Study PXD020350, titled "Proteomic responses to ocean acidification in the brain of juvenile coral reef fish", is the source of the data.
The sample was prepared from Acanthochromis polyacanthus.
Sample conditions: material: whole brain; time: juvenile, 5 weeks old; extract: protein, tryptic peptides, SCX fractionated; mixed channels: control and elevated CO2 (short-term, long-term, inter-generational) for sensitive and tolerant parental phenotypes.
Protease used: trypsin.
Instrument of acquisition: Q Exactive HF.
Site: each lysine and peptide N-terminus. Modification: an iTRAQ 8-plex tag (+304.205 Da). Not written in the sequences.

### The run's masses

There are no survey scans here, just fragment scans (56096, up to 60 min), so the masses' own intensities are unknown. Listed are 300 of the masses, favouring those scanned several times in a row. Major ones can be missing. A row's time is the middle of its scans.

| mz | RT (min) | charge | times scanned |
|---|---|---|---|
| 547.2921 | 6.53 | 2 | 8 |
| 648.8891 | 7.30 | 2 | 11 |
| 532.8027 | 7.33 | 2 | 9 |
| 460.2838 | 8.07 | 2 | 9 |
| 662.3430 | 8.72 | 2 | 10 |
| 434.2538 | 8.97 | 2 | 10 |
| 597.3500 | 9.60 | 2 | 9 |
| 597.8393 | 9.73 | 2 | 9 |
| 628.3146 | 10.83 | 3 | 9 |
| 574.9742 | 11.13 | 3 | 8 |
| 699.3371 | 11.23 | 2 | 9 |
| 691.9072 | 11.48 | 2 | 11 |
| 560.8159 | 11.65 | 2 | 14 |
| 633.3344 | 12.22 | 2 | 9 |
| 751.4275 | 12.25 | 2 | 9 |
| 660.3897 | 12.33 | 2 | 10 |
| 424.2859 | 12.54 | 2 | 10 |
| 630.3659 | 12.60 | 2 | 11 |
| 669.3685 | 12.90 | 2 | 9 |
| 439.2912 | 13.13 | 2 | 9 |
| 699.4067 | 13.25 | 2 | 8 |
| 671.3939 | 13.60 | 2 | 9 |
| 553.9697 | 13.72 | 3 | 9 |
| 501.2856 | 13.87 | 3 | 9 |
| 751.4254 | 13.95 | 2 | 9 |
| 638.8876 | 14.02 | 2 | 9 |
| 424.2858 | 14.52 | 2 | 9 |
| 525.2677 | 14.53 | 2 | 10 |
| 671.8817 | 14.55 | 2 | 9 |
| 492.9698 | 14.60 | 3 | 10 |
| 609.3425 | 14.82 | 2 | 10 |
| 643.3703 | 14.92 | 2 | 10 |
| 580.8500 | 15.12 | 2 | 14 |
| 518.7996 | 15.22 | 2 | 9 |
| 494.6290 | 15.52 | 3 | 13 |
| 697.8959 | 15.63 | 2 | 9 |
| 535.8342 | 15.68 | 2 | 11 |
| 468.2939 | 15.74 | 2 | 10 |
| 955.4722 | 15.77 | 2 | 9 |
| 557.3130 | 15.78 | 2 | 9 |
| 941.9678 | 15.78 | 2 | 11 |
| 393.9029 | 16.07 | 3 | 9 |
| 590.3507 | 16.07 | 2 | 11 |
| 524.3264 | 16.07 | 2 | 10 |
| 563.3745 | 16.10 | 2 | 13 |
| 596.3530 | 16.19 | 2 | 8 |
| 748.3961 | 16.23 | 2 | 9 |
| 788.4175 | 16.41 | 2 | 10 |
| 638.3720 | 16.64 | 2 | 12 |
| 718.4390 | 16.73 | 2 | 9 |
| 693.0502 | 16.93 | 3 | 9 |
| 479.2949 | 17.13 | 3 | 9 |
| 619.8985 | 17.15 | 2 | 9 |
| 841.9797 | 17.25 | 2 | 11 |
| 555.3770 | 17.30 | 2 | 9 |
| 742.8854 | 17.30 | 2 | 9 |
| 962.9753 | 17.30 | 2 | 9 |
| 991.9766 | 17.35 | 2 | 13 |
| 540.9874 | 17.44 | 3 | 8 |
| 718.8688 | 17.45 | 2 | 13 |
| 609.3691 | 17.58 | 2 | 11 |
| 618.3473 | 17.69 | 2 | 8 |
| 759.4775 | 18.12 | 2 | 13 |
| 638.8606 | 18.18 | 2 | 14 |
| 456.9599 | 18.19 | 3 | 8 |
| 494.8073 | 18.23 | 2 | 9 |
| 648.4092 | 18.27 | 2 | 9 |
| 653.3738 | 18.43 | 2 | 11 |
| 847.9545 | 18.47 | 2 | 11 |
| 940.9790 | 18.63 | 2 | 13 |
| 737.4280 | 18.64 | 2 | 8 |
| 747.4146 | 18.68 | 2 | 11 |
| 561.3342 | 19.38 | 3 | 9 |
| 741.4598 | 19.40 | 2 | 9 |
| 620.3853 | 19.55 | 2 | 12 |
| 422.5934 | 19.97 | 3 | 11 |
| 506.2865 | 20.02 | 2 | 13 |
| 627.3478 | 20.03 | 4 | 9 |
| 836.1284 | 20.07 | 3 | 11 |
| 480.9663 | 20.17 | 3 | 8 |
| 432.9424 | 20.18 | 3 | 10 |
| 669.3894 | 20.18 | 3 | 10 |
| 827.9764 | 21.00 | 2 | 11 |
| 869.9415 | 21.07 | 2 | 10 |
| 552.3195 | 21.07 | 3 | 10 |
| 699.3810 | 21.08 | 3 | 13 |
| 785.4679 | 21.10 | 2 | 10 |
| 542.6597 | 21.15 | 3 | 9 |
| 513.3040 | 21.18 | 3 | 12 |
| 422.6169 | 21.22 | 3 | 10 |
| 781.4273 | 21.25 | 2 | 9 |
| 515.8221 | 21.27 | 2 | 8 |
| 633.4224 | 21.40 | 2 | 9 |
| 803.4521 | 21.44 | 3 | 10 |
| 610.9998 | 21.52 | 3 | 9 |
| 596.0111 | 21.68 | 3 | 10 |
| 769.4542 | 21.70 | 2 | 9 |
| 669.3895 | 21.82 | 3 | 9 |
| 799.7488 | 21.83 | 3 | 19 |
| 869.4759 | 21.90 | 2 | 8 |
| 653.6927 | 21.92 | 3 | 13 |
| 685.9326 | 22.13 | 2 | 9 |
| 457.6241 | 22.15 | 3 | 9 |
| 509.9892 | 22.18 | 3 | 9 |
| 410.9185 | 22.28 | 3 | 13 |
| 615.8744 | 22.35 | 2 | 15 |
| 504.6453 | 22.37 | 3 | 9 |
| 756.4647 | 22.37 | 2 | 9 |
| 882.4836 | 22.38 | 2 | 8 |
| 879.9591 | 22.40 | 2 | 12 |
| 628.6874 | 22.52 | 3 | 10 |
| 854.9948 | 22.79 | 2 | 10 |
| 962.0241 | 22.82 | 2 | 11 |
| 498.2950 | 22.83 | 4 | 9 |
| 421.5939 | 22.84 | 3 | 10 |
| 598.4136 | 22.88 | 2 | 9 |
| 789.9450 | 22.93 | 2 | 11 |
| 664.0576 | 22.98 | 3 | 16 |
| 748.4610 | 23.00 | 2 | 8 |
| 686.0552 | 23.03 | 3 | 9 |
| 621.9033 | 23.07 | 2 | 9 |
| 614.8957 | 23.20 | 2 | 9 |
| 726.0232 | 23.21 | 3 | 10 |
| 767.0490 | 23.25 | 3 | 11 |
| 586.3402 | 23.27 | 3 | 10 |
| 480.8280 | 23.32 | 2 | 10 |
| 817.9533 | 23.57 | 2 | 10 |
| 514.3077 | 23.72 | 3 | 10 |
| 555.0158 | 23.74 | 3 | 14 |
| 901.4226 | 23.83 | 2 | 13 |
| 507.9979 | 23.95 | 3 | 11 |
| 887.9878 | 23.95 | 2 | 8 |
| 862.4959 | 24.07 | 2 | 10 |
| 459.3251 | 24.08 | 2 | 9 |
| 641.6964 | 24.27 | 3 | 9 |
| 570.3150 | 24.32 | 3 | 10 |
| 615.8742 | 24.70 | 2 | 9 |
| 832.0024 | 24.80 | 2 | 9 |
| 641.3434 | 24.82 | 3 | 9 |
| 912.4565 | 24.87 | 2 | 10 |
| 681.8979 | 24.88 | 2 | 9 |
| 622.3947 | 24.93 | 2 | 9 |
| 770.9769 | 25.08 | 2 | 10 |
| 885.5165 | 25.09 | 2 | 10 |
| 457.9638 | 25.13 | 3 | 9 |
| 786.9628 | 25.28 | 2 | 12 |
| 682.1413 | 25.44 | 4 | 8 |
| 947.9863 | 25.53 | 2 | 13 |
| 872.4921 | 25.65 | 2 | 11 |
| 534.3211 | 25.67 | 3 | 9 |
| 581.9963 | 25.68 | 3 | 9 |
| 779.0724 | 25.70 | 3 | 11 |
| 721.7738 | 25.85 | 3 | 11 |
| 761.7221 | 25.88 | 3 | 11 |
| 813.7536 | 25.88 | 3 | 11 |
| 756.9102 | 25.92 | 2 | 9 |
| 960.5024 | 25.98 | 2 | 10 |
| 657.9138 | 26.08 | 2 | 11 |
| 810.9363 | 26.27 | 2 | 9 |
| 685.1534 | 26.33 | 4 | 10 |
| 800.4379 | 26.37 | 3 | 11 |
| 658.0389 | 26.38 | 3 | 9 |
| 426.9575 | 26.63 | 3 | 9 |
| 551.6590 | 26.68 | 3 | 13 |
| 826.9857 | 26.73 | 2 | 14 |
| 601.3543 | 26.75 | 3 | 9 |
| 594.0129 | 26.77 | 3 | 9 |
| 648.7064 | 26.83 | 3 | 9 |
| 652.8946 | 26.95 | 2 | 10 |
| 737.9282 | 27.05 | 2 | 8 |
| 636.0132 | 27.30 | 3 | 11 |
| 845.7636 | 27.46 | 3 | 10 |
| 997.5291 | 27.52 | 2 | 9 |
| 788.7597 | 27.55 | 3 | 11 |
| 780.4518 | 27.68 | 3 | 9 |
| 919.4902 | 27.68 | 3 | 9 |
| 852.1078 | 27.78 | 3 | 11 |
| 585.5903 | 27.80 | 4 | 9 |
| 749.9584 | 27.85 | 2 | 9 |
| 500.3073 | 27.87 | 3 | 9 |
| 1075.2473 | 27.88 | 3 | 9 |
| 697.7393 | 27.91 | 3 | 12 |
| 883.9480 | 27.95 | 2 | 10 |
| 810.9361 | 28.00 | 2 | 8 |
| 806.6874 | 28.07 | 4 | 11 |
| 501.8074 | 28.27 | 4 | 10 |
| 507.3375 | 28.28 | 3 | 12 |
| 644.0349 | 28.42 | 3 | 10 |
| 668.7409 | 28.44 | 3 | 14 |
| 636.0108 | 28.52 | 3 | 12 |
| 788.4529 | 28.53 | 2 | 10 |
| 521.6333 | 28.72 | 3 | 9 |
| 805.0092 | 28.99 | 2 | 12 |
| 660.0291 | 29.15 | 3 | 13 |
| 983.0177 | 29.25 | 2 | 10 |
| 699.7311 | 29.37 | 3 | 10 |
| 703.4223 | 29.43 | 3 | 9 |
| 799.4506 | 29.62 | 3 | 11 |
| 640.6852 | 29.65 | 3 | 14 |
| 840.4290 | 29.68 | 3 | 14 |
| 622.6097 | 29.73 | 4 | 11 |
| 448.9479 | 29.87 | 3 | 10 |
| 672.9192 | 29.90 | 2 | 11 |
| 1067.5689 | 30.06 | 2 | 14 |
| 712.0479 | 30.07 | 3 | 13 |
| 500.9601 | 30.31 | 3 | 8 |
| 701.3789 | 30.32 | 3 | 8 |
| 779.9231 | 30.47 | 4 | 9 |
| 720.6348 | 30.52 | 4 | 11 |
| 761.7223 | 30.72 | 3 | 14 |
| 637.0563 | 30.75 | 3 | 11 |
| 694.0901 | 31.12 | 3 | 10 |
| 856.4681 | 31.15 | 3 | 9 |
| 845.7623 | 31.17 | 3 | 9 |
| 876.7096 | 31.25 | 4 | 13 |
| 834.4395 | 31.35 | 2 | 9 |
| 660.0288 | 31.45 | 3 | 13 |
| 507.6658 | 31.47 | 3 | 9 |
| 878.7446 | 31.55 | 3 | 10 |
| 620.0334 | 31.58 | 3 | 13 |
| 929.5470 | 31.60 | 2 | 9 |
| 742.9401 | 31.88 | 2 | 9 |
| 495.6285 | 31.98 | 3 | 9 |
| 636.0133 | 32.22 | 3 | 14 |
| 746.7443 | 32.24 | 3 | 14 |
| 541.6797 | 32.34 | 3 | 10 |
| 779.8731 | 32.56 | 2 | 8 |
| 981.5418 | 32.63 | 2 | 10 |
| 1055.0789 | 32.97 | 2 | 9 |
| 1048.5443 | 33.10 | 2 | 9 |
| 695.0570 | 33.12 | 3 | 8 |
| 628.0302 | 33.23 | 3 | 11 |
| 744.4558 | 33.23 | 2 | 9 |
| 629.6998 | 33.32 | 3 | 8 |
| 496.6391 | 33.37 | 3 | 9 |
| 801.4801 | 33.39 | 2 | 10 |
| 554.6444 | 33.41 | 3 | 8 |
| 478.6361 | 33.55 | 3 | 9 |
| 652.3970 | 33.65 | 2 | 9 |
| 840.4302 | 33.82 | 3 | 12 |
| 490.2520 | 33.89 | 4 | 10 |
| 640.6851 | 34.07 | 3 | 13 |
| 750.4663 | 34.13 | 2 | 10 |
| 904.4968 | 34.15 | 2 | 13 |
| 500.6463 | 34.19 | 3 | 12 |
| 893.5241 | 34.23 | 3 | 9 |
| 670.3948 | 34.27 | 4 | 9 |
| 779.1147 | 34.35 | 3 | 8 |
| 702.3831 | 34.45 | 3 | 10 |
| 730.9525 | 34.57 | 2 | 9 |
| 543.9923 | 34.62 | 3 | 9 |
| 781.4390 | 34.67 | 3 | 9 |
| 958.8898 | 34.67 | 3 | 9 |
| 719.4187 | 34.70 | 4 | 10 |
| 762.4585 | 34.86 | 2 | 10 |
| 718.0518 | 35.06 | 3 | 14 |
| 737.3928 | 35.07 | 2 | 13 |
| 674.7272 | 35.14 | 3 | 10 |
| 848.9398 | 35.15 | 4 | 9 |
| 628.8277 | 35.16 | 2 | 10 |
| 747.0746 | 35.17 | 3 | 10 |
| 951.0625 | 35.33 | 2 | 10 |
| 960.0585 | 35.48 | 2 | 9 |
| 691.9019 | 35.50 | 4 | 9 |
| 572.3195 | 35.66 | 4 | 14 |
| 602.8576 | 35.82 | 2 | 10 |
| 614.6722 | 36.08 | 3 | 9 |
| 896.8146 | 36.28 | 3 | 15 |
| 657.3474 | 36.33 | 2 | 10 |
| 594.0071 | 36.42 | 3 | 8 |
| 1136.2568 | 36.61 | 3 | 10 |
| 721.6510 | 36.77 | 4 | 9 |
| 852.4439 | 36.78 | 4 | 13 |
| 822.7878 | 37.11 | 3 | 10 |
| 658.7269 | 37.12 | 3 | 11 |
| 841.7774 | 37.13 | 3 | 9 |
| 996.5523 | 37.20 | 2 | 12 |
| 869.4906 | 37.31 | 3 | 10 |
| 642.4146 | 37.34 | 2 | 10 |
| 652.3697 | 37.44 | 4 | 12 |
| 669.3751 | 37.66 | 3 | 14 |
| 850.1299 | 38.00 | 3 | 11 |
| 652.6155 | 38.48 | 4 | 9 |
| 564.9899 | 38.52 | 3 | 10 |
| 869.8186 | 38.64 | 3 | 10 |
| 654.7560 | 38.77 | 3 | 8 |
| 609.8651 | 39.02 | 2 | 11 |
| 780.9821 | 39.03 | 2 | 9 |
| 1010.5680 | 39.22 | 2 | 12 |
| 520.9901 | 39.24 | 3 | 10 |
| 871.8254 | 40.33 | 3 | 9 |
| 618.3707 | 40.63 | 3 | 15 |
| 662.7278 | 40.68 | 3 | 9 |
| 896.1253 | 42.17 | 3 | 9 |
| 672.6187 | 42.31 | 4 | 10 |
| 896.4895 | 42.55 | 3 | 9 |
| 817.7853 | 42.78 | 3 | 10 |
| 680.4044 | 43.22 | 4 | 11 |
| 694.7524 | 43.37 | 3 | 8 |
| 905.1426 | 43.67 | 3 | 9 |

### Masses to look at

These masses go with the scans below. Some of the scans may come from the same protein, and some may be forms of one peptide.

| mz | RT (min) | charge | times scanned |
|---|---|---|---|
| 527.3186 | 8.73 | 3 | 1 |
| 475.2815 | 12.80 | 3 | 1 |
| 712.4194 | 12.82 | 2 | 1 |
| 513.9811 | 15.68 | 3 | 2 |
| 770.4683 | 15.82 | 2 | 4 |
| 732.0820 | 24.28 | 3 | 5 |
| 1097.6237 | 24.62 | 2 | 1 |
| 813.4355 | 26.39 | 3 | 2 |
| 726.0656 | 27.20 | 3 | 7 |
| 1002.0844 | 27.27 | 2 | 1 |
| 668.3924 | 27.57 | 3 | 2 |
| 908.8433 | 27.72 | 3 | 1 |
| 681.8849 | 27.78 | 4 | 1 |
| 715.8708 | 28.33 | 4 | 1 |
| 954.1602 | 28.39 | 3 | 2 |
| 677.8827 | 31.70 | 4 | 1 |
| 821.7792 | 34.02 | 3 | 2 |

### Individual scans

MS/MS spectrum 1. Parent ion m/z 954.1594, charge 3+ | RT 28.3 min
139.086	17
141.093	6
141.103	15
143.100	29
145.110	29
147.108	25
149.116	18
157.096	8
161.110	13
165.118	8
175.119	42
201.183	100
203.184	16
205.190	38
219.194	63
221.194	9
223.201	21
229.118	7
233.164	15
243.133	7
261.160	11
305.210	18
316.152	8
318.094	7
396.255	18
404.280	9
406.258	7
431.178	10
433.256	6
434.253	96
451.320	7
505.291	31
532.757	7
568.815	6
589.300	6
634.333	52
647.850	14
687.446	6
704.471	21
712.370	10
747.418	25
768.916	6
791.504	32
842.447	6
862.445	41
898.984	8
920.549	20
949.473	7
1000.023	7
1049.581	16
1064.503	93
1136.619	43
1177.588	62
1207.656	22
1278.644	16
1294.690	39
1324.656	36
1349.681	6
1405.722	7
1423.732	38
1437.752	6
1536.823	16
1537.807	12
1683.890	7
First choice: EAELDSDLFIESASEESPKR, 99%
Protein: Reticulon (A0A3Q1F6M1)
Assignments: 434.253 -> b1; 1064.503 -> b7; 1177.588 -> b8; 634.333 -> b3; 1136.619 -> y7; 175.119 -> y1; 862.445 -> b5; 1294.690 -> y9; 1423.732 -> y10; 1324.656 -> b9; 791.504 -> y4; 505.291 -> b2; 747.418 -> b4; 1207.656 -> y8; 704.471 -> y3; 920.549 -> y5; 396.255 -> y4(2+); 305.210 -> intact tag; 1536.823 -> y11; 1049.581 -> y6; 233.164 -> int LF-28; 647.850 -> y9(2+); 261.160 -> int LF; 712.370 -> y10(2+); 431.178 -> int LDSD; 316.152 -> int LDS; 898.984 -> y13(2+); 318.094 -> int DSD; 949.473 -> b6; 1000.023 -> y15(2+); 1683.890 -> y12; 229.118 -> int LD; 406.258 -> a1; 243.133 -> int EL; 1405.722 -> y10-18; 842.447 -> y12(2+); 1437.752 -> b10; 687.446 -> y3-17; 768.916 -> y11(2+); 568.815 -> y7(2+)

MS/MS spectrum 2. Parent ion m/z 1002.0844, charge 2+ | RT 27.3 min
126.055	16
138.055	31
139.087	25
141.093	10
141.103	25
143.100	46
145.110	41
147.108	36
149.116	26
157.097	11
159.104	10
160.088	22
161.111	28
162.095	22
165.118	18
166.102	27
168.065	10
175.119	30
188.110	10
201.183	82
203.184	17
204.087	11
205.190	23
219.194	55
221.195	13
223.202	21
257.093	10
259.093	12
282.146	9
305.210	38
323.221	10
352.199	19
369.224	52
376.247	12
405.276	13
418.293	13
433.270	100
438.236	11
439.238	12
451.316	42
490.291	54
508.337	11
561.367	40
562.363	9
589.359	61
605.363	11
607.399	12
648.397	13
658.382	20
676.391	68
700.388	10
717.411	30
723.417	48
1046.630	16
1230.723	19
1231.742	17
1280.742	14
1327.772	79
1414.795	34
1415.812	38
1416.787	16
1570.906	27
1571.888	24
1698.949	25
First choice: QGVSPPSPLIPSAVPPR, 99%
Protein: Reticulon (A0A3Q1F6M1)
Assignments: 433.270 -> b1; 1327.772 -> y13; 676.391 -> b4; 589.359 -> b3; 490.291 -> b2; 369.224 -> y3; 723.417 -> y7; 561.367 -> a3; 305.210 -> intact tag; 1414.795 -> y14; 175.119 -> y1; 1570.906 -> y16; 658.382 -> b4-18; 1230.723 -> y12; 352.199 -> y3-17; 1046.630 -> y10; 1280.742 -> b10; 648.397 -> a4; 405.276 -> a1; 605.363 -> int PPSPLI; 157.097 -> int GV; 282.146 -> int SPP

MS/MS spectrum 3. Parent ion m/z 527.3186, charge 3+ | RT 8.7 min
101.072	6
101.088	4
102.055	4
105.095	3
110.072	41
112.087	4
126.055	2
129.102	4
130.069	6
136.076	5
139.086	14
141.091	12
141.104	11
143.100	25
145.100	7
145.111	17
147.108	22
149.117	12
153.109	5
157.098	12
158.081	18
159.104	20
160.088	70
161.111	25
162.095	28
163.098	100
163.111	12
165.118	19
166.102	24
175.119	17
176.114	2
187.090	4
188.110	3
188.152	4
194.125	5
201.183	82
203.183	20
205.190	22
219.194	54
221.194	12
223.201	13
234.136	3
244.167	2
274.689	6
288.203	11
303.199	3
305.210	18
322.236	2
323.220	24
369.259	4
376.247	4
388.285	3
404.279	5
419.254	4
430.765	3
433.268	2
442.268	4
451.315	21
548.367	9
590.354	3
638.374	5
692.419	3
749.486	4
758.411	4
First choice: REQGLSGPK, 90%
Protein: Reticulon (A0A3Q1F6M1)
Assignments: 451.315 -> y1; 305.210 -> intact tag; 548.367 -> y2; 101.072 -> immonium Q; 274.689 -> y2(2+); 112.087 -> immonium R-17; 758.411 -> b4-17; 102.055 -> immonium E; 590.354 -> b2; 303.199 -> y3(2+); 692.419 -> y4

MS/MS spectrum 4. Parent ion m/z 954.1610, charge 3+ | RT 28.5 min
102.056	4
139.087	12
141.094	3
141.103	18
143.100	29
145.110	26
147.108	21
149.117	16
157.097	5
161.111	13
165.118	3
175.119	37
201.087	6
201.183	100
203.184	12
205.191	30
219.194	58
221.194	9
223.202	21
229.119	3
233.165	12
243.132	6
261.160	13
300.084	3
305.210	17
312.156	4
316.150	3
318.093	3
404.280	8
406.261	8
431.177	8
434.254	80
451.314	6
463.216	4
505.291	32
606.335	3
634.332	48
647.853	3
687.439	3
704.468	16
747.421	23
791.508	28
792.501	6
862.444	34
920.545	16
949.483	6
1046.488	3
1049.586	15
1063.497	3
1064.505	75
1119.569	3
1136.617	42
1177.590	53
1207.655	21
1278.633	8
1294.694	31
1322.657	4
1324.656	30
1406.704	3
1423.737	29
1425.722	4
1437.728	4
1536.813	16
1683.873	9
The same precursor as scan 1 and at about the same time. Shared peaks include scan 1's y6, y7, y8, y9, y9(2+), y10, y11 and y12.
First choice: EAELDSDLFIESASEESPKR, 99%
Protein: Reticulon (A0A3Q1F6M1)
Assignments: 434.254 -> b1; 1064.505 -> b7; 1177.590 -> b8; 634.332 -> b3; 1136.617 -> y7; 175.119 -> y1; 862.444 -> b5; 505.291 -> b2; 1294.694 -> y9; 1324.656 -> b9; 1423.737 -> y10; 791.508 -> y4; 747.421 -> b4; 1207.655 -> y8; 305.210 -> intact tag; 704.468 -> y3; 920.545 -> y5; 1536.813 -> y11; 1049.586 -> y6; 261.160 -> int LF; 233.165 -> int LF-28; 1683.873 -> y12; 431.177 -> int LDSD; 406.261 -> a1; 949.483 -> b6; 243.132 -> int EL; 201.087 -> int AE; 1437.728 -> b10; 102.056 -> immonium E; 463.216 -> int SDLF; 687.439 -> y3-17; 1046.488 -> b7-18; 229.119 -> int LD; 300.084 -> int DSD-18; 647.853 -> y9(2+); 1406.704 -> y10-17; 606.335 -> a3; 318.093 -> int DSD; 316.150 -> int LDS

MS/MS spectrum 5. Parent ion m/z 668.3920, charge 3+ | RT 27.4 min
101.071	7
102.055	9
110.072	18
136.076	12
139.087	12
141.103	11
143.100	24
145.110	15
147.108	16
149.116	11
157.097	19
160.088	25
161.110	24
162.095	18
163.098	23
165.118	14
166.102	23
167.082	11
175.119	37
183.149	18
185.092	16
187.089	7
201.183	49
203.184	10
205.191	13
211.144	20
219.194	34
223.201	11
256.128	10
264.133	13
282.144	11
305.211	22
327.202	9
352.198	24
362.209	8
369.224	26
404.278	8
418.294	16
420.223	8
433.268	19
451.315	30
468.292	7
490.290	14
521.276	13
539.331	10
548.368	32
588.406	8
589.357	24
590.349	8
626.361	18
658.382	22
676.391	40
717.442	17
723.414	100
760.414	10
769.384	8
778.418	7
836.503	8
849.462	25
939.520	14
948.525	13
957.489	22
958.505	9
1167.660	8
The same neutral mass as scan 2, in a different charge state and at about the same time. The peaks in common include scan 2's b1, b2, b3, b4, y1, y3 and y7.
First choice: QGVSPPSPLIPSAVPPR, 99%
Protein: Reticulon (A0A3Q1F6M1)
Assignments: 723.414 -> y7; 676.391 -> b4; 175.119 -> y1; 369.224 -> y3; 352.198 -> y3-17; 589.357 -> b3; 658.382 -> b4-18; 305.211 -> intact tag; 433.268 -> b1; 626.361 -> y6; 939.520 -> b7-18; 490.290 -> b2; 264.133 -> int SPP-18; 282.144 -> int SPP; 539.331 -> y5; 256.128 -> int PSA; 362.209 -> y7(2+); 1167.660 -> b9; 836.503 -> y8; 468.292 -> y4; 101.071 -> immonium Q

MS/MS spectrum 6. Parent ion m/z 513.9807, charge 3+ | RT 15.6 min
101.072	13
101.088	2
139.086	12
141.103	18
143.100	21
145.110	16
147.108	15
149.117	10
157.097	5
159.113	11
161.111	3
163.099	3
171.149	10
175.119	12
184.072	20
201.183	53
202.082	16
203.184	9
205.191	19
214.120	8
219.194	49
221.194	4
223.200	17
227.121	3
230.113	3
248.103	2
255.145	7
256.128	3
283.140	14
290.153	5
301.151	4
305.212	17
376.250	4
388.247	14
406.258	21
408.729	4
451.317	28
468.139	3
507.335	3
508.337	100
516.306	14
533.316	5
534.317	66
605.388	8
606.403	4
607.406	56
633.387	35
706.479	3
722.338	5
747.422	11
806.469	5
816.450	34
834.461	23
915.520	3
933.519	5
First choice: TQVNSVVGK, 99%
Protein: Reticulon (A0A3Q1F6M1)
Assignments: 508.337 -> y2; 534.317 -> b2; 607.406 -> y3; 633.387 -> b3; 816.450 -> b5-18; 451.317 -> y1; 834.461 -> b5; 406.258 -> b1; 184.072 -> int NS-18; 305.212 -> intact tag; 202.082 -> int NS; 283.140 -> int VNS-18; 516.306 -> b2-18; 388.247 -> y5-18(2+); 101.072 -> immonium Q; 747.422 -> b4; 605.388 -> a3; 214.120 -> int VN; 157.097 -> int VG; 806.469 -> a5; 933.519 -> b6; 301.151 -> int VNS; 915.520 -> b6-18; 706.479 -> y4

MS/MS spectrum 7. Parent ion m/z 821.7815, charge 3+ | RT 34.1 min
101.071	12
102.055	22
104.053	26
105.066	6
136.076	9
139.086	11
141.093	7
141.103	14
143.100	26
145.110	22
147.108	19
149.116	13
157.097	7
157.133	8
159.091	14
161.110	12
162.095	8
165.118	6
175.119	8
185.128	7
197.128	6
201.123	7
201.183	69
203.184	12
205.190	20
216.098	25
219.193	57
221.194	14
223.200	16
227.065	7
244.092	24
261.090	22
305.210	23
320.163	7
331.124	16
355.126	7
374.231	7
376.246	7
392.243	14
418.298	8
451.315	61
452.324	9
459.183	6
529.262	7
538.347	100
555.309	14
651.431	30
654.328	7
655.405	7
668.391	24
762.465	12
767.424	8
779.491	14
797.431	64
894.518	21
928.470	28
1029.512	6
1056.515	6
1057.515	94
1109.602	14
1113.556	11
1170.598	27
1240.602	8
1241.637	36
First choice: SYLEMEIALSQDQISK, 99%
Protein: Reticulon (A0A3Q1F6M1)
Assignments: 538.347 -> y2; 1057.515 -> b6; 797.431 -> b4; 451.315 -> y1; 1241.637 -> b8; 651.431 -> y3; 928.470 -> b5; 1170.598 -> b7; 104.053 -> immonium M; 216.098 -> int SQ; 244.092 -> int QD; 668.391 -> b3; 305.210 -> intact tag; 102.055 -> immonium E; 261.090 -> int EM; 894.518 -> y5; 331.124 -> int SQD; 555.309 -> b2; 392.243 -> b1; 1109.602 -> y7; 779.491 -> y4; 101.071 -> immonium Q; 762.465 -> y4-17; 136.076 -> immonium Y; 157.133 -> int IA-28; 185.128 -> int IA; 201.123 -> int LS; 459.183 -> int SQDQ; 1029.512 -> a6

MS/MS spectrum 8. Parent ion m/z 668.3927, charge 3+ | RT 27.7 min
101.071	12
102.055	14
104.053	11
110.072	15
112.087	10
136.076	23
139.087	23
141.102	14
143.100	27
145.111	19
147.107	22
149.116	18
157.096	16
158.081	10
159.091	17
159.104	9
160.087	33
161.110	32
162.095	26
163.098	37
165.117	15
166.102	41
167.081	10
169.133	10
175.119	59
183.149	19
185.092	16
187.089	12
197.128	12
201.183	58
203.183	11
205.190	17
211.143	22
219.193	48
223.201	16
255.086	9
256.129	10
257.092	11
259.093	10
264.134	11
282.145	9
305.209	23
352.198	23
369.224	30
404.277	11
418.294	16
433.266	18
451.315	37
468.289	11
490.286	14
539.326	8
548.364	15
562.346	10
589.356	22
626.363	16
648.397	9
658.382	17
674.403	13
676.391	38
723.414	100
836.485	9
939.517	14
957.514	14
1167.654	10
The same neutral mass as scan 2, in a different charge state and at about the same time. Recurring here: scan 2's b1, b2, b3, b4, y1, y3 and y7.
First choice: QGVSPPSPLIPSAVPPR, 99%
Protein: Reticulon (A0A3Q1F6M1)
Assignments: 723.414 -> y7; 175.119 -> y1; 676.391 -> b4; 369.224 -> y3; 305.209 -> intact tag; 352.198 -> y3-17; 589.356 -> b3; 433.266 -> b1; 658.382 -> b4-18; 626.363 -> y6; 490.286 -> b2; 957.514 -> b7; 939.517 -> b7-18; 101.071 -> immonium Q; 264.134 -> int SPP-18; 468.289 -> y4; 112.087 -> immonium R-17; 256.129 -> int PSA; 1167.654 -> b9; 282.145 -> int SPP; 648.397 -> a4; 836.485 -> y8; 539.326 -> y5

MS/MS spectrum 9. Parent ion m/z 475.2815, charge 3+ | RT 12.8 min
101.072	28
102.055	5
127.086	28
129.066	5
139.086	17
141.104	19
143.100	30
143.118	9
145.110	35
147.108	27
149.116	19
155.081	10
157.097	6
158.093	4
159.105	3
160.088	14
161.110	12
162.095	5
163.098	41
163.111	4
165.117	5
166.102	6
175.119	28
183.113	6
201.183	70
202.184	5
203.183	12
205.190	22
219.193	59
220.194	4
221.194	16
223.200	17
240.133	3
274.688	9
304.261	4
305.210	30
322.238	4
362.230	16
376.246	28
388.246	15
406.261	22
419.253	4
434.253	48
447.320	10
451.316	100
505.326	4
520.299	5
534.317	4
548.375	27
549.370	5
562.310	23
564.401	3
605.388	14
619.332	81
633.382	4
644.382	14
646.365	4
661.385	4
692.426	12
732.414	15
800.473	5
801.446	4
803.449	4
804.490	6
Against scan 3, this peptide measures about 156.11 Da lighter. The peaks in common include scan 3's y1, y2(2+) and y4. Shifted by that mass: scan 3's b2 to 434.253 (b1 here).
First choice: EQGLSGPK, 99%
Protein: Reticulon (A0A3Q1F6M1)
Assignments: 451.316 -> y1; 619.332 -> b3; 434.253 -> b1; 305.210 -> intact tag; 101.072 -> immonium Q; 562.310 -> b2; 406.261 -> a1; 732.414 -> b4; 605.388 -> y3; 692.426 -> y4; 274.688 -> y2(2+); 102.055 -> immonium E; 534.317 -> a2

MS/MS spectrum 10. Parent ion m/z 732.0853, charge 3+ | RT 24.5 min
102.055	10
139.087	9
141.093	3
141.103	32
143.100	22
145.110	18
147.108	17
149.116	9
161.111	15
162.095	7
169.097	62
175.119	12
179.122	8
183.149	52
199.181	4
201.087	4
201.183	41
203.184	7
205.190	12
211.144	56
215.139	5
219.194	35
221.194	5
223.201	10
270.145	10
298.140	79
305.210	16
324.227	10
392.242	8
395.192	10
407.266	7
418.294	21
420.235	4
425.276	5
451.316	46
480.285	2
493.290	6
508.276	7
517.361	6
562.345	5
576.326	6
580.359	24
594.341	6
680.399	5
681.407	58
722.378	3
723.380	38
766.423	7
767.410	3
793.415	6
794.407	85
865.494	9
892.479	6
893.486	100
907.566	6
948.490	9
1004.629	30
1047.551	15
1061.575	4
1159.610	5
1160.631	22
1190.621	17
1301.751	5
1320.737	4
First choice: STTEAVPAEPLITEK, 99%
Protein: Reticulon (A0A3Q1F6M1)
Assignments: 893.486 -> b6; 794.407 -> b5; 298.140 -> int PAE; 681.407 -> y3; 451.316 -> y1; 723.380 -> b4; 1004.629 -> y6; 580.359 -> y2; 1190.621 -> b9; 305.210 -> intact tag; 102.055 -> immonium E; 395.192 -> int PAEP; 324.227 -> int PLI; 865.494 -> a6; 392.242 -> b1; 766.423 -> a5; 508.276 -> int PAEPL; 576.326 -> b3-18; 493.290 -> b2; 594.341 -> b3; 907.566 -> y5; 562.345 -> y2-18; 425.276 -> int PLIT; 1301.751 -> y9; 1061.575 -> b8

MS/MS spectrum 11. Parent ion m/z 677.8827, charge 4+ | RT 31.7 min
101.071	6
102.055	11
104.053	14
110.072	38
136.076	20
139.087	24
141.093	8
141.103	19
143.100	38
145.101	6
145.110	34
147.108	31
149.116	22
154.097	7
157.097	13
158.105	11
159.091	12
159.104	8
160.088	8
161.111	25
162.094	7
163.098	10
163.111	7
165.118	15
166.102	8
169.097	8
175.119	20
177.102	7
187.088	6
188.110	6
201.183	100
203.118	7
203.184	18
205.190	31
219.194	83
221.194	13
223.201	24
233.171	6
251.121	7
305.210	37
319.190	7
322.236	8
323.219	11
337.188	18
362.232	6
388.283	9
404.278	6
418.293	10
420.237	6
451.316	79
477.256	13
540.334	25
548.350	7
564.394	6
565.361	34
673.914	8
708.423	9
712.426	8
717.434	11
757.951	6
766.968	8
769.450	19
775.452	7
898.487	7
First choice: GDLGKPAVSVFMEGFNK, 99%
Protein: Reticulon (A0A3Q1F6M1)
Assignments: 451.316 -> y1; 305.210 -> intact tag; 565.361 -> y2; 540.334 -> b5(2+); 769.450 -> y4; 104.053 -> immonium M; 477.256 -> b2; 717.434 -> b9(2+); 102.055 -> immonium E; 708.423 -> b9-18(2+); 712.426 -> y3; 673.914 -> b8(2+); 766.968 -> b10(2+); 898.487 -> y5; 362.232 -> b1; 757.951 -> b10-18(2+)

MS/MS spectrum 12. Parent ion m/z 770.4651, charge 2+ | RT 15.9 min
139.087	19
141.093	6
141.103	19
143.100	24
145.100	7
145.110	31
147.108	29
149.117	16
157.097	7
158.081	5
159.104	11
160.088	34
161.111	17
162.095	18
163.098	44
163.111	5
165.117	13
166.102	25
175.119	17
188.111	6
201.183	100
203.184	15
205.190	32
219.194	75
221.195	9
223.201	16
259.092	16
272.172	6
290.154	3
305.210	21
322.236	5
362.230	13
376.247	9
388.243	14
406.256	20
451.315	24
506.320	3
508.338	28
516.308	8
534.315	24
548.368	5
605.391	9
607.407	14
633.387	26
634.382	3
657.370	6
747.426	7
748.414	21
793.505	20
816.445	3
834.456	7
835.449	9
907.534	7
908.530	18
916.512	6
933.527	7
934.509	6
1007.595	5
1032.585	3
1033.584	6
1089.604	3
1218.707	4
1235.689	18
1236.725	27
Same neutral mass as scan 6, in a different charge state and at about the same time. Recurring here: scan 6's b2, b3, b4, b5, b6, y1, y2 and y3.
First choice: TQVNSVVGK, 99%
Protein: Reticulon (A0A3Q1F6M1)
Assignments: 508.338 -> y2; 633.387 -> b3; 451.315 -> y1; 534.315 -> b2; 305.210 -> intact tag; 406.256 -> b1; 793.505 -> y5; 607.407 -> y3; 388.243 -> y5-18(2+); 605.391 -> a3; 516.308 -> b2-18; 834.456 -> b5; 907.534 -> y6; 747.426 -> b4; 933.527 -> b6; 916.512 -> b6-17; 816.445 -> b5-18; 1032.585 -> b7; 506.320 -> a2; 1089.604 -> b8

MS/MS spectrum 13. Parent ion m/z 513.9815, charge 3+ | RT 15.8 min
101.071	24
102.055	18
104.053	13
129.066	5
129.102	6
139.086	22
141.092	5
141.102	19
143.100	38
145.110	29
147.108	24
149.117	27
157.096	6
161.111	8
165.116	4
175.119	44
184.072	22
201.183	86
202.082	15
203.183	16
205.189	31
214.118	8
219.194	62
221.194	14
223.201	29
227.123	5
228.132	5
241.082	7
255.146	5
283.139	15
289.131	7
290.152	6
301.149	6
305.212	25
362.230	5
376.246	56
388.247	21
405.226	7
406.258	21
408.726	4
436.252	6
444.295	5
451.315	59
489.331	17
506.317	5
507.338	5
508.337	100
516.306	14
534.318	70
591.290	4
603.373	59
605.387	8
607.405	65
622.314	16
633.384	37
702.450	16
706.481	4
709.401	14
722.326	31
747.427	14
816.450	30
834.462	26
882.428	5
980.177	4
Same precursor as scan 6 and at about the same time. Shared peaks include scan 6's b1, b2, b3, b4, b5, y1, y2 and y3.
First choice: TQVNSVVGK, 99%
Protein: Reticulon (A0A3Q1F6M1)
Assignments: 508.337 -> y2; 534.318 -> b2; 607.405 -> y3; 451.315 -> y1; 633.384 -> b3; 816.450 -> b5-18; 834.462 -> b5; 305.212 -> intact tag; 101.071 -> immonium Q; 406.258 -> b1; 388.247 -> y5-18(2+); 283.139 -> int VNS-18; 516.306 -> b2-18; 747.427 -> b4; 605.387 -> a3; 301.149 -> int VNS; 506.317 -> a2

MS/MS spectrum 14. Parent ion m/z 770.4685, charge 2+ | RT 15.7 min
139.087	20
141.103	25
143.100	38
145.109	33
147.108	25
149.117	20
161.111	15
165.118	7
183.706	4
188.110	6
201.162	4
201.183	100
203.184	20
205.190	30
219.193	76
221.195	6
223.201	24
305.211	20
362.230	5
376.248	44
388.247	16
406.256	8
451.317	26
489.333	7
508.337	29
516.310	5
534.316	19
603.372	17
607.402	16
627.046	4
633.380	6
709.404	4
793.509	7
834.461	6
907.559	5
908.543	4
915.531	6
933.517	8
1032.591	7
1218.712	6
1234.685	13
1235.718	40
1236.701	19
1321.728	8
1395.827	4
Same neutral mass as scan 13, in a different charge state and at about the same time. The peaks in common include scan 13's b1, b2, b3, b5, y1, y2 and y3.
First choice: TQVNSVVGK, 99%
Protein: Reticulon (A0A3Q1F6M1)
Assignments: 508.337 -> y2; 451.317 -> y1; 305.211 -> intact tag; 534.316 -> b2; 607.402 -> y3; 388.247 -> y5-18(2+); 406.256 -> b1; 933.517 -> b6; 793.509 -> y5; 1032.591 -> b7; 834.461 -> b5; 633.380 -> b3; 915.531 -> b6-18; 907.559 -> y6; 516.310 -> b2-18

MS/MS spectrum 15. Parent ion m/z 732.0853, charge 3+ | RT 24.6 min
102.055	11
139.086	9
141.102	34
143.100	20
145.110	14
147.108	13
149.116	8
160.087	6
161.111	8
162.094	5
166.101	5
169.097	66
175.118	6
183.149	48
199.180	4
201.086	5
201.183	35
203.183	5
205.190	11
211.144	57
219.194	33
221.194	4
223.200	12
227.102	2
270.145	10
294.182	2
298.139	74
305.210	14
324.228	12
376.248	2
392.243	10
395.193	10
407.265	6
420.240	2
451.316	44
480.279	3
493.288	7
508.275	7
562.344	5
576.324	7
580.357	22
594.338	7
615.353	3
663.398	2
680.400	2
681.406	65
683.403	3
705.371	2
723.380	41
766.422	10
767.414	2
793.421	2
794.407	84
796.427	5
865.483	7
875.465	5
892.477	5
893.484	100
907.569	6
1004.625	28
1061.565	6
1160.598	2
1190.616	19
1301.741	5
Same precursor as scan 10 and at about the same time. The peaks in common include scan 10's b6, b8, b9, y1, y2, y3, y5 and y6.
First choice: STTEAVPAEPLITEK, 99%
Protein: Reticulon (A0A3Q1F6M1)
Assignments: 893.484 -> b6; 298.139 -> int PAE; 169.097 -> int PA; 681.406 -> y3; 211.144 -> int PL; 183.149 -> int PL-28; 451.316 -> y1; 723.380 -> b4; 141.102 -> int PA-28; 1004.625 -> y6; 580.357 -> y2; 1190.616 -> b9; 305.210 -> intact tag; 324.228 -> int PLI; 102.055 -> immonium E; 392.243 -> b1; 395.193 -> int PAEP; 493.288 -> b2; 508.275 -> int PAEPL; 865.483 -> a6; 594.338 -> b3; 576.324 -> b3-18; 907.569 -> y5; 1061.565 -> b8; 201.086 -> int EA; 562.344 -> y2-18; 875.465 -> b6-18; 663.398 -> y3-18; 227.102 -> int EP; 705.371 -> b4-18

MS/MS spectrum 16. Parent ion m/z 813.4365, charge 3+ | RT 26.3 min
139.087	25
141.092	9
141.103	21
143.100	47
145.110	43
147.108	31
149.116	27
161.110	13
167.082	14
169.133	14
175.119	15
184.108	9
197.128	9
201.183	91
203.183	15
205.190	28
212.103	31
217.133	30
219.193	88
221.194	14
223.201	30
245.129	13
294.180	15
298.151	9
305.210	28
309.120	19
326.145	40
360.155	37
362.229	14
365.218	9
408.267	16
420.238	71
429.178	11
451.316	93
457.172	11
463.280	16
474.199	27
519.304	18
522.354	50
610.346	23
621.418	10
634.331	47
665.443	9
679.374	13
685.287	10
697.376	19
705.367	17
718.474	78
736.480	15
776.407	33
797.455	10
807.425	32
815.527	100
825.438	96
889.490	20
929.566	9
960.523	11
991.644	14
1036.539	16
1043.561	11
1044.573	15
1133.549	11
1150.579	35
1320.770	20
First choice: GTFSQPNNPFDNPPVAK, 99%
Protein: Reticulon (A0A3Q1F6M1)
Assignments: 815.527 -> y5; 825.438 -> b5; 451.316 -> y1; 718.474 -> y4; 522.354 -> y2; 326.145 -> int PNN; 360.155 -> int PFD; 1150.579 -> b8; 807.425 -> y12(2+); 305.210 -> intact tag; 474.199 -> int NPFD; 610.346 -> b3; 697.376 -> b4; 1036.539 -> b7; 463.280 -> b2; 408.267 -> y5(2+); 294.180 -> int PPV; 362.229 -> b1; 679.374 -> b4-18; 1133.549 -> b8-17; 685.287 -> int PNNPFD; 621.418 -> y3; 929.566 -> y6; 365.218 -> int PPVA

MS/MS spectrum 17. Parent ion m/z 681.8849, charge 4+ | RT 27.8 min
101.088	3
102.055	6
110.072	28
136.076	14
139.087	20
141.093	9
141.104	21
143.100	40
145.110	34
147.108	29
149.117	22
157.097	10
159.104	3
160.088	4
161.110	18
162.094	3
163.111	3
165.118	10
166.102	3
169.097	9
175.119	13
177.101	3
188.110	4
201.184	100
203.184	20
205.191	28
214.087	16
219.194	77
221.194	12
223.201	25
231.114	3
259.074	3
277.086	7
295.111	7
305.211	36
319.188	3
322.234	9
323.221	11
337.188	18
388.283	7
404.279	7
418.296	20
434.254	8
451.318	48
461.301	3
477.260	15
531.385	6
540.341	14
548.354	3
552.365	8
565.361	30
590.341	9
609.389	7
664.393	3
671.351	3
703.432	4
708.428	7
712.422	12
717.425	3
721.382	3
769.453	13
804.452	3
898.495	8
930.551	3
Compared with scan 11, this peptide measures about 16.01 Da heavier. Recurring here: scan 11's b2, b5(2+), b9(2+), y1, y2, y3, y4 and y5.
First choice: GDLGKPAVSVFM[Oxidation]EGFNK, 99%
Protein: Reticulon (A0A3Q1F6M1)
Assignments: 451.318 -> y1; 305.211 -> intact tag; 565.361 -> y2; 477.260 -> b2; 540.341 -> b5(2+); 769.453 -> y4; 712.422 -> y3; 590.341 -> b3; 898.495 -> y5; 708.428 -> b9-18(2+); 102.055 -> immonium E; 717.425 -> b9(2+)

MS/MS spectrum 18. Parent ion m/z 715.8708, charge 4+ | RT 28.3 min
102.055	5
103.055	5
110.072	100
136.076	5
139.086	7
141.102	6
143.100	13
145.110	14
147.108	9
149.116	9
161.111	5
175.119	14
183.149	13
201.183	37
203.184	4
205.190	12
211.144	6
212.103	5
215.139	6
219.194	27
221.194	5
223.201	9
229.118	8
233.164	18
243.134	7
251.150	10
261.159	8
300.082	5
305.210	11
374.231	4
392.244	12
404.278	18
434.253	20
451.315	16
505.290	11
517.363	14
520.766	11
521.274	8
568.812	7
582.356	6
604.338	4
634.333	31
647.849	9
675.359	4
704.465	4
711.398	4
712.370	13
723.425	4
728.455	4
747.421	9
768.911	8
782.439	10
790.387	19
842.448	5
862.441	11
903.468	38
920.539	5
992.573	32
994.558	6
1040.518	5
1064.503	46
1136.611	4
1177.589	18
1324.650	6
Same neutral mass as scan 1, at another charge and at about the same time. The peaks in common include scan 1's y3, y5, y7, y7(2+), y9(2+), y10(2+), y11(2+) and y12(2+).
First choice: EAELDSDLFIESASEESPKR, 99%
Protein: Reticulon (A0A3Q1F6M1)
Assignments: 1064.503 -> b7; 634.333 -> b3; 434.253 -> b1; 1177.589 -> b8; 175.119 -> y1; 712.370 -> y10(2+); 505.290 -> b2; 305.210 -> intact tag; 862.441 -> b5; 747.421 -> b4; 647.849 -> y9(2+); 768.911 -> y11(2+); 568.812 -> y7(2+); 1324.650 -> b9; 920.539 -> y5; 842.448 -> y12(2+); 102.055 -> immonium E; 604.338 -> y8(2+); 1136.611 -> y7; 704.465 -> y3
Another precursor seems to contribute: SPADDLHLPIAEMK, 3+, precursor 715.73. Ions: 451.315 -> y1; 582.356 -> y2; 675.359 -> b4; 711.398 -> y3; 782.439 -> y4; 790.387 -> b5; 903.468 -> b6; 992.573 -> y6

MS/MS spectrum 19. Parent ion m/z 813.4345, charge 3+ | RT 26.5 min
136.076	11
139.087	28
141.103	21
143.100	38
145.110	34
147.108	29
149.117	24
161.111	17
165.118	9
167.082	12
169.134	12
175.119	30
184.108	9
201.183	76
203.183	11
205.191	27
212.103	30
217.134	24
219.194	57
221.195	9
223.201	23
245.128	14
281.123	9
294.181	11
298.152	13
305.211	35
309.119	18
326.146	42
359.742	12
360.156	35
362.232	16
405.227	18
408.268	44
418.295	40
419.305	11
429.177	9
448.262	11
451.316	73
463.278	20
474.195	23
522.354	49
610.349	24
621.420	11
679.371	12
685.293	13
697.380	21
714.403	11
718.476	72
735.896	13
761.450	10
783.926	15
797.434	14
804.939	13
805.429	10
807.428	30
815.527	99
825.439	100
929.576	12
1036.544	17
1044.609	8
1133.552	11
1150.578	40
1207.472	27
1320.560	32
The same precursor as scan 16 and at about the same time. Recurring here: scan 16's y1, y2, y3, y4, y5, y5(2+), y6 and y12(2+).
First choice: GTFSQPNNPFDNPPVAK, 99%
Protein: Reticulon (A0A3Q1F6M1)
Assignments: 825.439 -> b5; 815.527 -> y5; 451.316 -> y1; 718.476 -> y4; 522.354 -> y2; 408.268 -> y5(2+); 326.146 -> int PNN; 1150.578 -> b8; 360.156 -> int PFD; 305.211 -> intact tag; 212.103 -> int PN; 807.428 -> y12(2+); 217.134 -> int PF-28; 610.349 -> b3; 474.195 -> int NPFD; 697.380 -> b4; 463.278 -> b2; 1036.544 -> b7; 362.232 -> b1; 245.128 -> int PF; 685.293 -> int PNNPFD; 359.742 -> y4(2+); 929.576 -> y6; 679.371 -> b4-18; 1133.552 -> b8-17; 621.420 -> y3; 294.181 -> int PPV; 184.108 -> int PN-28; 1044.609 -> y7

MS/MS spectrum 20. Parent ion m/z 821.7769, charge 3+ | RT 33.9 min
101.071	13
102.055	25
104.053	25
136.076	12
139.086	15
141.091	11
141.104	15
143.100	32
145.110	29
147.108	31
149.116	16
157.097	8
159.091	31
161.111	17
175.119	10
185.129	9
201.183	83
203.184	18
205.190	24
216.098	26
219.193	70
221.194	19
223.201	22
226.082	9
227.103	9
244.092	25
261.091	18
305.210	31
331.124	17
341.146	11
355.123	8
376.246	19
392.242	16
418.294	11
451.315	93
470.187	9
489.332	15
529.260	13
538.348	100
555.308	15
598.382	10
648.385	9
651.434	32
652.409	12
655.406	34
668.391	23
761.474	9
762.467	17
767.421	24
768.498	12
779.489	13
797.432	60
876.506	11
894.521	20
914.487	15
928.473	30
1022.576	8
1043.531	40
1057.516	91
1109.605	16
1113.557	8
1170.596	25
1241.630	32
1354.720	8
The same precursor as scan 7 and at about the same time. The peaks in common include scan 7's b7, b8, y1, y2, y3, y4, y5 and y7.
First choice: SYLEMEIALSQDQISK, 99%
Protein: Reticulon (A0A3Q1F6M1)
Assignments: 538.348 -> y2; 451.315 -> y1; 1057.516 -> b6; 797.432 -> b4; 651.434 -> y3; 1241.630 -> b8; 305.210 -> intact tag; 928.473 -> b5; 216.098 -> int SQ; 1170.596 -> b7; 244.092 -> int QD; 102.055 -> immonium E; 104.053 -> immonium M; 668.391 -> b3; 894.521 -> y5; 261.091 -> int EM; 762.467 -> y4-17; 331.124 -> int SQD; 1109.605 -> y7; 392.242 -> b1; 555.308 -> b2; 101.071 -> immonium Q; 779.489 -> y4; 136.076 -> immonium Y; 876.506 -> y5-18; 761.474 -> y4-18; 185.129 -> int IA; 1022.576 -> y6; 1354.720 -> b9
Another precursor seems to contribute: ALYDFEPENEGELGFK, 3+, precursor 822.75. Ions: 489.332 -> b2; 598.382 -> y2; 655.406 -> y3; 767.421 -> b4; 914.487 -> b5; 1043.531 -> b6

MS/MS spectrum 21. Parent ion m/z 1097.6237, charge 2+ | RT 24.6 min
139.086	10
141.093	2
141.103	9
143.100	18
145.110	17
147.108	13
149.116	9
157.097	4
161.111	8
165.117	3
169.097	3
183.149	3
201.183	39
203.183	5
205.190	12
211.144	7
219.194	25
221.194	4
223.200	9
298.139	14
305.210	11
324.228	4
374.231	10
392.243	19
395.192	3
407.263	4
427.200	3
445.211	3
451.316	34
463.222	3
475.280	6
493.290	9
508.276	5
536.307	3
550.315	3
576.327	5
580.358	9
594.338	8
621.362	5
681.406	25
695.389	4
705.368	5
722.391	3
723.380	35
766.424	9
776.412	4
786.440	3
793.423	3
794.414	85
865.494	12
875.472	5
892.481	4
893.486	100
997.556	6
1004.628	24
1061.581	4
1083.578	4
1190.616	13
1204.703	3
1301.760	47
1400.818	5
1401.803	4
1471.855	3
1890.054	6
The same neutral mass as scan 10, at another charge and at about the same time. Recurring here: that scan's b6, b8, b9, y1, y2, y3, y6 and y9.
First choice: STTEAVPAEPLITEK, 99%
Protein: Reticulon (A0A3Q1F6M1)
Assignments: 893.486 -> b6; 794.414 -> b5; 1301.760 -> y9; 723.380 -> b4; 451.316 -> y1; 681.406 -> y3; 1004.628 -> y6; 392.243 -> b1; 298.139 -> int PAE; 1190.616 -> b9; 865.494 -> a6; 305.210 -> intact tag; 580.358 -> y2; 141.103 -> int PA-28; 493.290 -> b2; 766.424 -> a5; 594.338 -> b3; 211.144 -> int PL; 475.280 -> b2-18; 508.276 -> int PAEPL; 1400.818 -> y10; 875.472 -> b6-18; 621.362 -> int PAEPLI; 705.368 -> b4-18; 576.327 -> b3-18; 1061.581 -> b8; 695.389 -> a4; 776.412 -> b5-18; 324.228 -> int PLI; 169.097 -> int PA; 183.149 -> int PL-28; 1471.855 -> y11; 395.192 -> int PAEP; 1204.703 -> y8

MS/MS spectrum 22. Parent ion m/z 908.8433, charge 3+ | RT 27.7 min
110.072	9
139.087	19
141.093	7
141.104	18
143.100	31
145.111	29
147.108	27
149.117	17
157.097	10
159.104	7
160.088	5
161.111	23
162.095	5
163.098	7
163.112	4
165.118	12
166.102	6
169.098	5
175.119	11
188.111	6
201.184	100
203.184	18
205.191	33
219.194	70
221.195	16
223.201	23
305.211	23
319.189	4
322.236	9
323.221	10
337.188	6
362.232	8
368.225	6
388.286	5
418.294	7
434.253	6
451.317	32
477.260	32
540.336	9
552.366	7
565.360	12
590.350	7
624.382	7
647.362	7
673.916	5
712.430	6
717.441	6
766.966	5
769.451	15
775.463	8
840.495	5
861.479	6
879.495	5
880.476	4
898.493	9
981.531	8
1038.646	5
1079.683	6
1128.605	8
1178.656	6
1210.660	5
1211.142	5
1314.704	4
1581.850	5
The same neutral mass as scan 17, at another charge and at about the same time. Recurring here: scan 17's b2, b3, b5(2+), y1, y2, y3, y4 and y5.
First choice: GDLGKPAVSVFM[Oxidation]EGFNK, 99%
Protein: Reticulon (A0A3Q1F6M1)
Assignments: 451.317 -> y1; 477.260 -> b2; 305.211 -> intact tag; 769.451 -> y4; 565.360 -> y2; 540.336 -> b5(2+); 898.493 -> y5; 1128.605 -> b16-18(2+); 362.232 -> b1; 981.531 -> y6-64; 624.382 -> b7(2+); 590.350 -> b3; 647.362 -> b4; 712.430 -> y3; 673.916 -> b8(2+); 766.966 -> b10(2+); 1581.850 -> y12-64; 840.495 -> b11(2+); 1314.704 -> y9-64; 880.476 -> y5-18

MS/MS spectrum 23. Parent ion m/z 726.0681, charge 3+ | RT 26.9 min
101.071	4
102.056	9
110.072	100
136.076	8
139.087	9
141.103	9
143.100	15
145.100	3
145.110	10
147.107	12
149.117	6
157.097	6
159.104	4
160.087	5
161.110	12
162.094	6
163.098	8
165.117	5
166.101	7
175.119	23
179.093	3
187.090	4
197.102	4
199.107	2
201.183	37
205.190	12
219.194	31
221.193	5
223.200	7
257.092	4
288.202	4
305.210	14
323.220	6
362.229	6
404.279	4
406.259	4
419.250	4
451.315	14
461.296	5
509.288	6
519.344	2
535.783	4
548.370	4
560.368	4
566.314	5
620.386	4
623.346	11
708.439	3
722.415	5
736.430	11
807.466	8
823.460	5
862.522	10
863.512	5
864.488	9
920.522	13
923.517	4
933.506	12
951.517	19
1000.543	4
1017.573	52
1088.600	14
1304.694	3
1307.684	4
First choice: GGFGLAGSHAPPTAYSILR, 99%
Protein: Reticulon (A0A3Q1F6M1)
Assignments: 110.072 -> immonium H; 1017.573 -> y9; 175.119 -> y1; 951.517 -> b8; 305.210 -> intact tag; 920.522 -> y8; 933.506 -> b8-18; 736.430 -> b5; 623.346 -> b4; 864.488 -> b7; 136.076 -> immonium Y; 807.466 -> b6; 362.229 -> b1; 509.288 -> y9(2+); 722.415 -> y6; 823.460 -> y7; 566.314 -> b3; 923.517 -> a8; 419.250 -> b2; 1000.543 -> y9-17; 288.202 -> y2; 535.783 -> b9-18(2+); 199.107 -> int PT

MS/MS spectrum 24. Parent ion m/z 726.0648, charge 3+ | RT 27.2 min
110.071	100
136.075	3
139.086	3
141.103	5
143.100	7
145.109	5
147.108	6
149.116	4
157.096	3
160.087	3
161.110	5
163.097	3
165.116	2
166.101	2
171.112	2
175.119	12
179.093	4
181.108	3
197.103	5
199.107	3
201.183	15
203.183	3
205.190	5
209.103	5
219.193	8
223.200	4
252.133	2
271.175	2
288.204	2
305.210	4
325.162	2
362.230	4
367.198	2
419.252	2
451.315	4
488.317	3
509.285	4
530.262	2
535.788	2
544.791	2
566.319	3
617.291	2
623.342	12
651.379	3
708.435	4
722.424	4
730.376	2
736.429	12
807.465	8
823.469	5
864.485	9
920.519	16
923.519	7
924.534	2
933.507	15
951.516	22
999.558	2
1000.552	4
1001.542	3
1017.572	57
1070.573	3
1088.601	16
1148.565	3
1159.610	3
The same precursor as scan 23 and at about the same time. Shared peaks include that scan's b8, y1, y2, y6, y7, y8, y9 and y9(2+).
First choice: GGFGLAGSHAPPTAYSILR, 99%
Protein: Reticulon (A0A3Q1F6M1)
Assignments: 110.071 -> immonium H; 1017.572 -> y9; 951.516 -> b8; 1088.601 -> y10; 920.519 -> y8; 933.507 -> b8-18; 175.119 -> y1; 736.429 -> b5; 623.342 -> b4; 864.485 -> b7; 807.465 -> b6; 923.519 -> a8; 209.103 -> int HA; 823.469 -> y7; 708.435 -> a5; 722.424 -> y6; 509.285 -> y9(2+); 305.210 -> intact tag; 1000.552 -> y9-17; 362.230 -> b1; 566.319 -> b3; 1001.542 -> b18(2+); 181.108 -> int HA-28; 1159.610 -> b10; 1070.573 -> b9-18; 136.075 -> immonium Y; 651.379 -> y5; 199.107 -> int PT; 488.317 -> y4; 419.252 -> b2; 367.198 -> int APPT; 617.291 -> int PPTAYS; 171.112 -> int GL; 530.262 -> int PPTAY; 999.558 -> y9-18; 544.791 -> b9(2+); 535.788 -> b9-18(2+); 271.175 -> y2-17; 288.204 -> y2

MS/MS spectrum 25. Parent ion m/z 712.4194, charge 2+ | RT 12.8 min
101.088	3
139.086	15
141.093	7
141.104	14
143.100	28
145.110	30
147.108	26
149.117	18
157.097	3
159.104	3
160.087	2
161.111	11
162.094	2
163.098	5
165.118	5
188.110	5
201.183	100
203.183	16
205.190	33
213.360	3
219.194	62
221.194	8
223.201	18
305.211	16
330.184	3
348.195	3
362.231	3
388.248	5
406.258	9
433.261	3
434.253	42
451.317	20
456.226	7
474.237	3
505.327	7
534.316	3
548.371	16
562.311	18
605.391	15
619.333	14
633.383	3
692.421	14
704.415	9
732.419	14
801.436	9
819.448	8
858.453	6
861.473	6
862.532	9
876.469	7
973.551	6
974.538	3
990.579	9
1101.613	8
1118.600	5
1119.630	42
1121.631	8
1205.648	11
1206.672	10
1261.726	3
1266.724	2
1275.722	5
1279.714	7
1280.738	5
Same neutral mass as scan 9, in a different charge state and at about the same time. The peaks in common include that scan's b1, b2, b3, b4, y1, y3 and y4.
First choice: EQGLSGPK, 99%
Protein: Reticulon (A0A3Q1F6M1)
Assignments: 434.253 -> b1; 451.317 -> y1; 562.311 -> b2; 305.211 -> intact tag; 548.371 -> y2; 605.391 -> y3; 732.419 -> b4; 619.333 -> b3; 692.421 -> y4; 990.579 -> y7; 862.532 -> y6; 406.258 -> a1; 801.436 -> b5-18; 819.448 -> b5; 876.469 -> b6; 973.551 -> y7-17; 858.453 -> b6-18; 534.316 -> a2

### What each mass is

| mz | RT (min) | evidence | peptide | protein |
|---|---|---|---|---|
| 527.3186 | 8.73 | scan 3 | REQGLSGPK | Reticulon (A0A3Q1F6M1) |
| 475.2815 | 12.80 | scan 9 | EQGLSGPK | Reticulon (A0A3Q1F6M1) |
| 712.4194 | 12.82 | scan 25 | EQGLSGPK | Reticulon (A0A3Q1F6M1) |
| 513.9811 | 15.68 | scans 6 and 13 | TQVNSVVGK | Reticulon (A0A3Q1F6M1) |
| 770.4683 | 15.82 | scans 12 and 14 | TQVNSVVGK | Reticulon (A0A3Q1F6M1) |
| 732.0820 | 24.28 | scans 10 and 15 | STTEAVPAEPLITEK | Reticulon (A0A3Q1F6M1) |
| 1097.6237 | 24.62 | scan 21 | STTEAVPAEPLITEK | Reticulon (A0A3Q1F6M1) |
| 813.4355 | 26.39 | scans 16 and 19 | GTFSQPNNPFDNPPVAK | Reticulon (A0A3Q1F6M1) |
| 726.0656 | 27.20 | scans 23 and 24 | GGFGLAGSHAPPTAYSILR | Reticulon (A0A3Q1F6M1) |
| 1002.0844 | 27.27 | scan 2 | QGVSPPSPLIPSAVPPR | Reticulon (A0A3Q1F6M1) |
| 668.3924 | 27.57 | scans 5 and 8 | QGVSPPSPLIPSAVPPR | Reticulon (A0A3Q1F6M1) |
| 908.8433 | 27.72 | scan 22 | GDLGKPAVSVFM[Oxidation]EGFNK | Reticulon (A0A3Q1F6M1) |
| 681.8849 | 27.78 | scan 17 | GDLGKPAVSVFM[Oxidation]EGFNK | Reticulon (A0A3Q1F6M1) |
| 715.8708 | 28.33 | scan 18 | EAELDSDLFIESASEESPKR | Reticulon (A0A3Q1F6M1) |
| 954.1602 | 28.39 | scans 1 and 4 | EAELDSDLFIESASEESPKR | Reticulon (A0A3Q1F6M1) |
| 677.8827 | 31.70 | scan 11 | GDLGKPAVSVFMEGFNK | Reticulon (A0A3Q1F6M1) |
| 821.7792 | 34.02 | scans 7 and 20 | SYLEMEIALSQDQISK | Reticulon (A0A3Q1F6M1) |

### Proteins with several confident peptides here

- Scans 1, 2, 3, 4, 5, 6, 7, 8, 9, 10, 11, 12, 13, 14, 15, 16, 17, 18, 19, 20, 21, 22, 23, 24 and 25: 10 peptides of Reticulon (A0A3Q1F6M1). These scans cover residues 386-421, 425-484, 529-545, 618-633 and 714-722 of its 735 residues.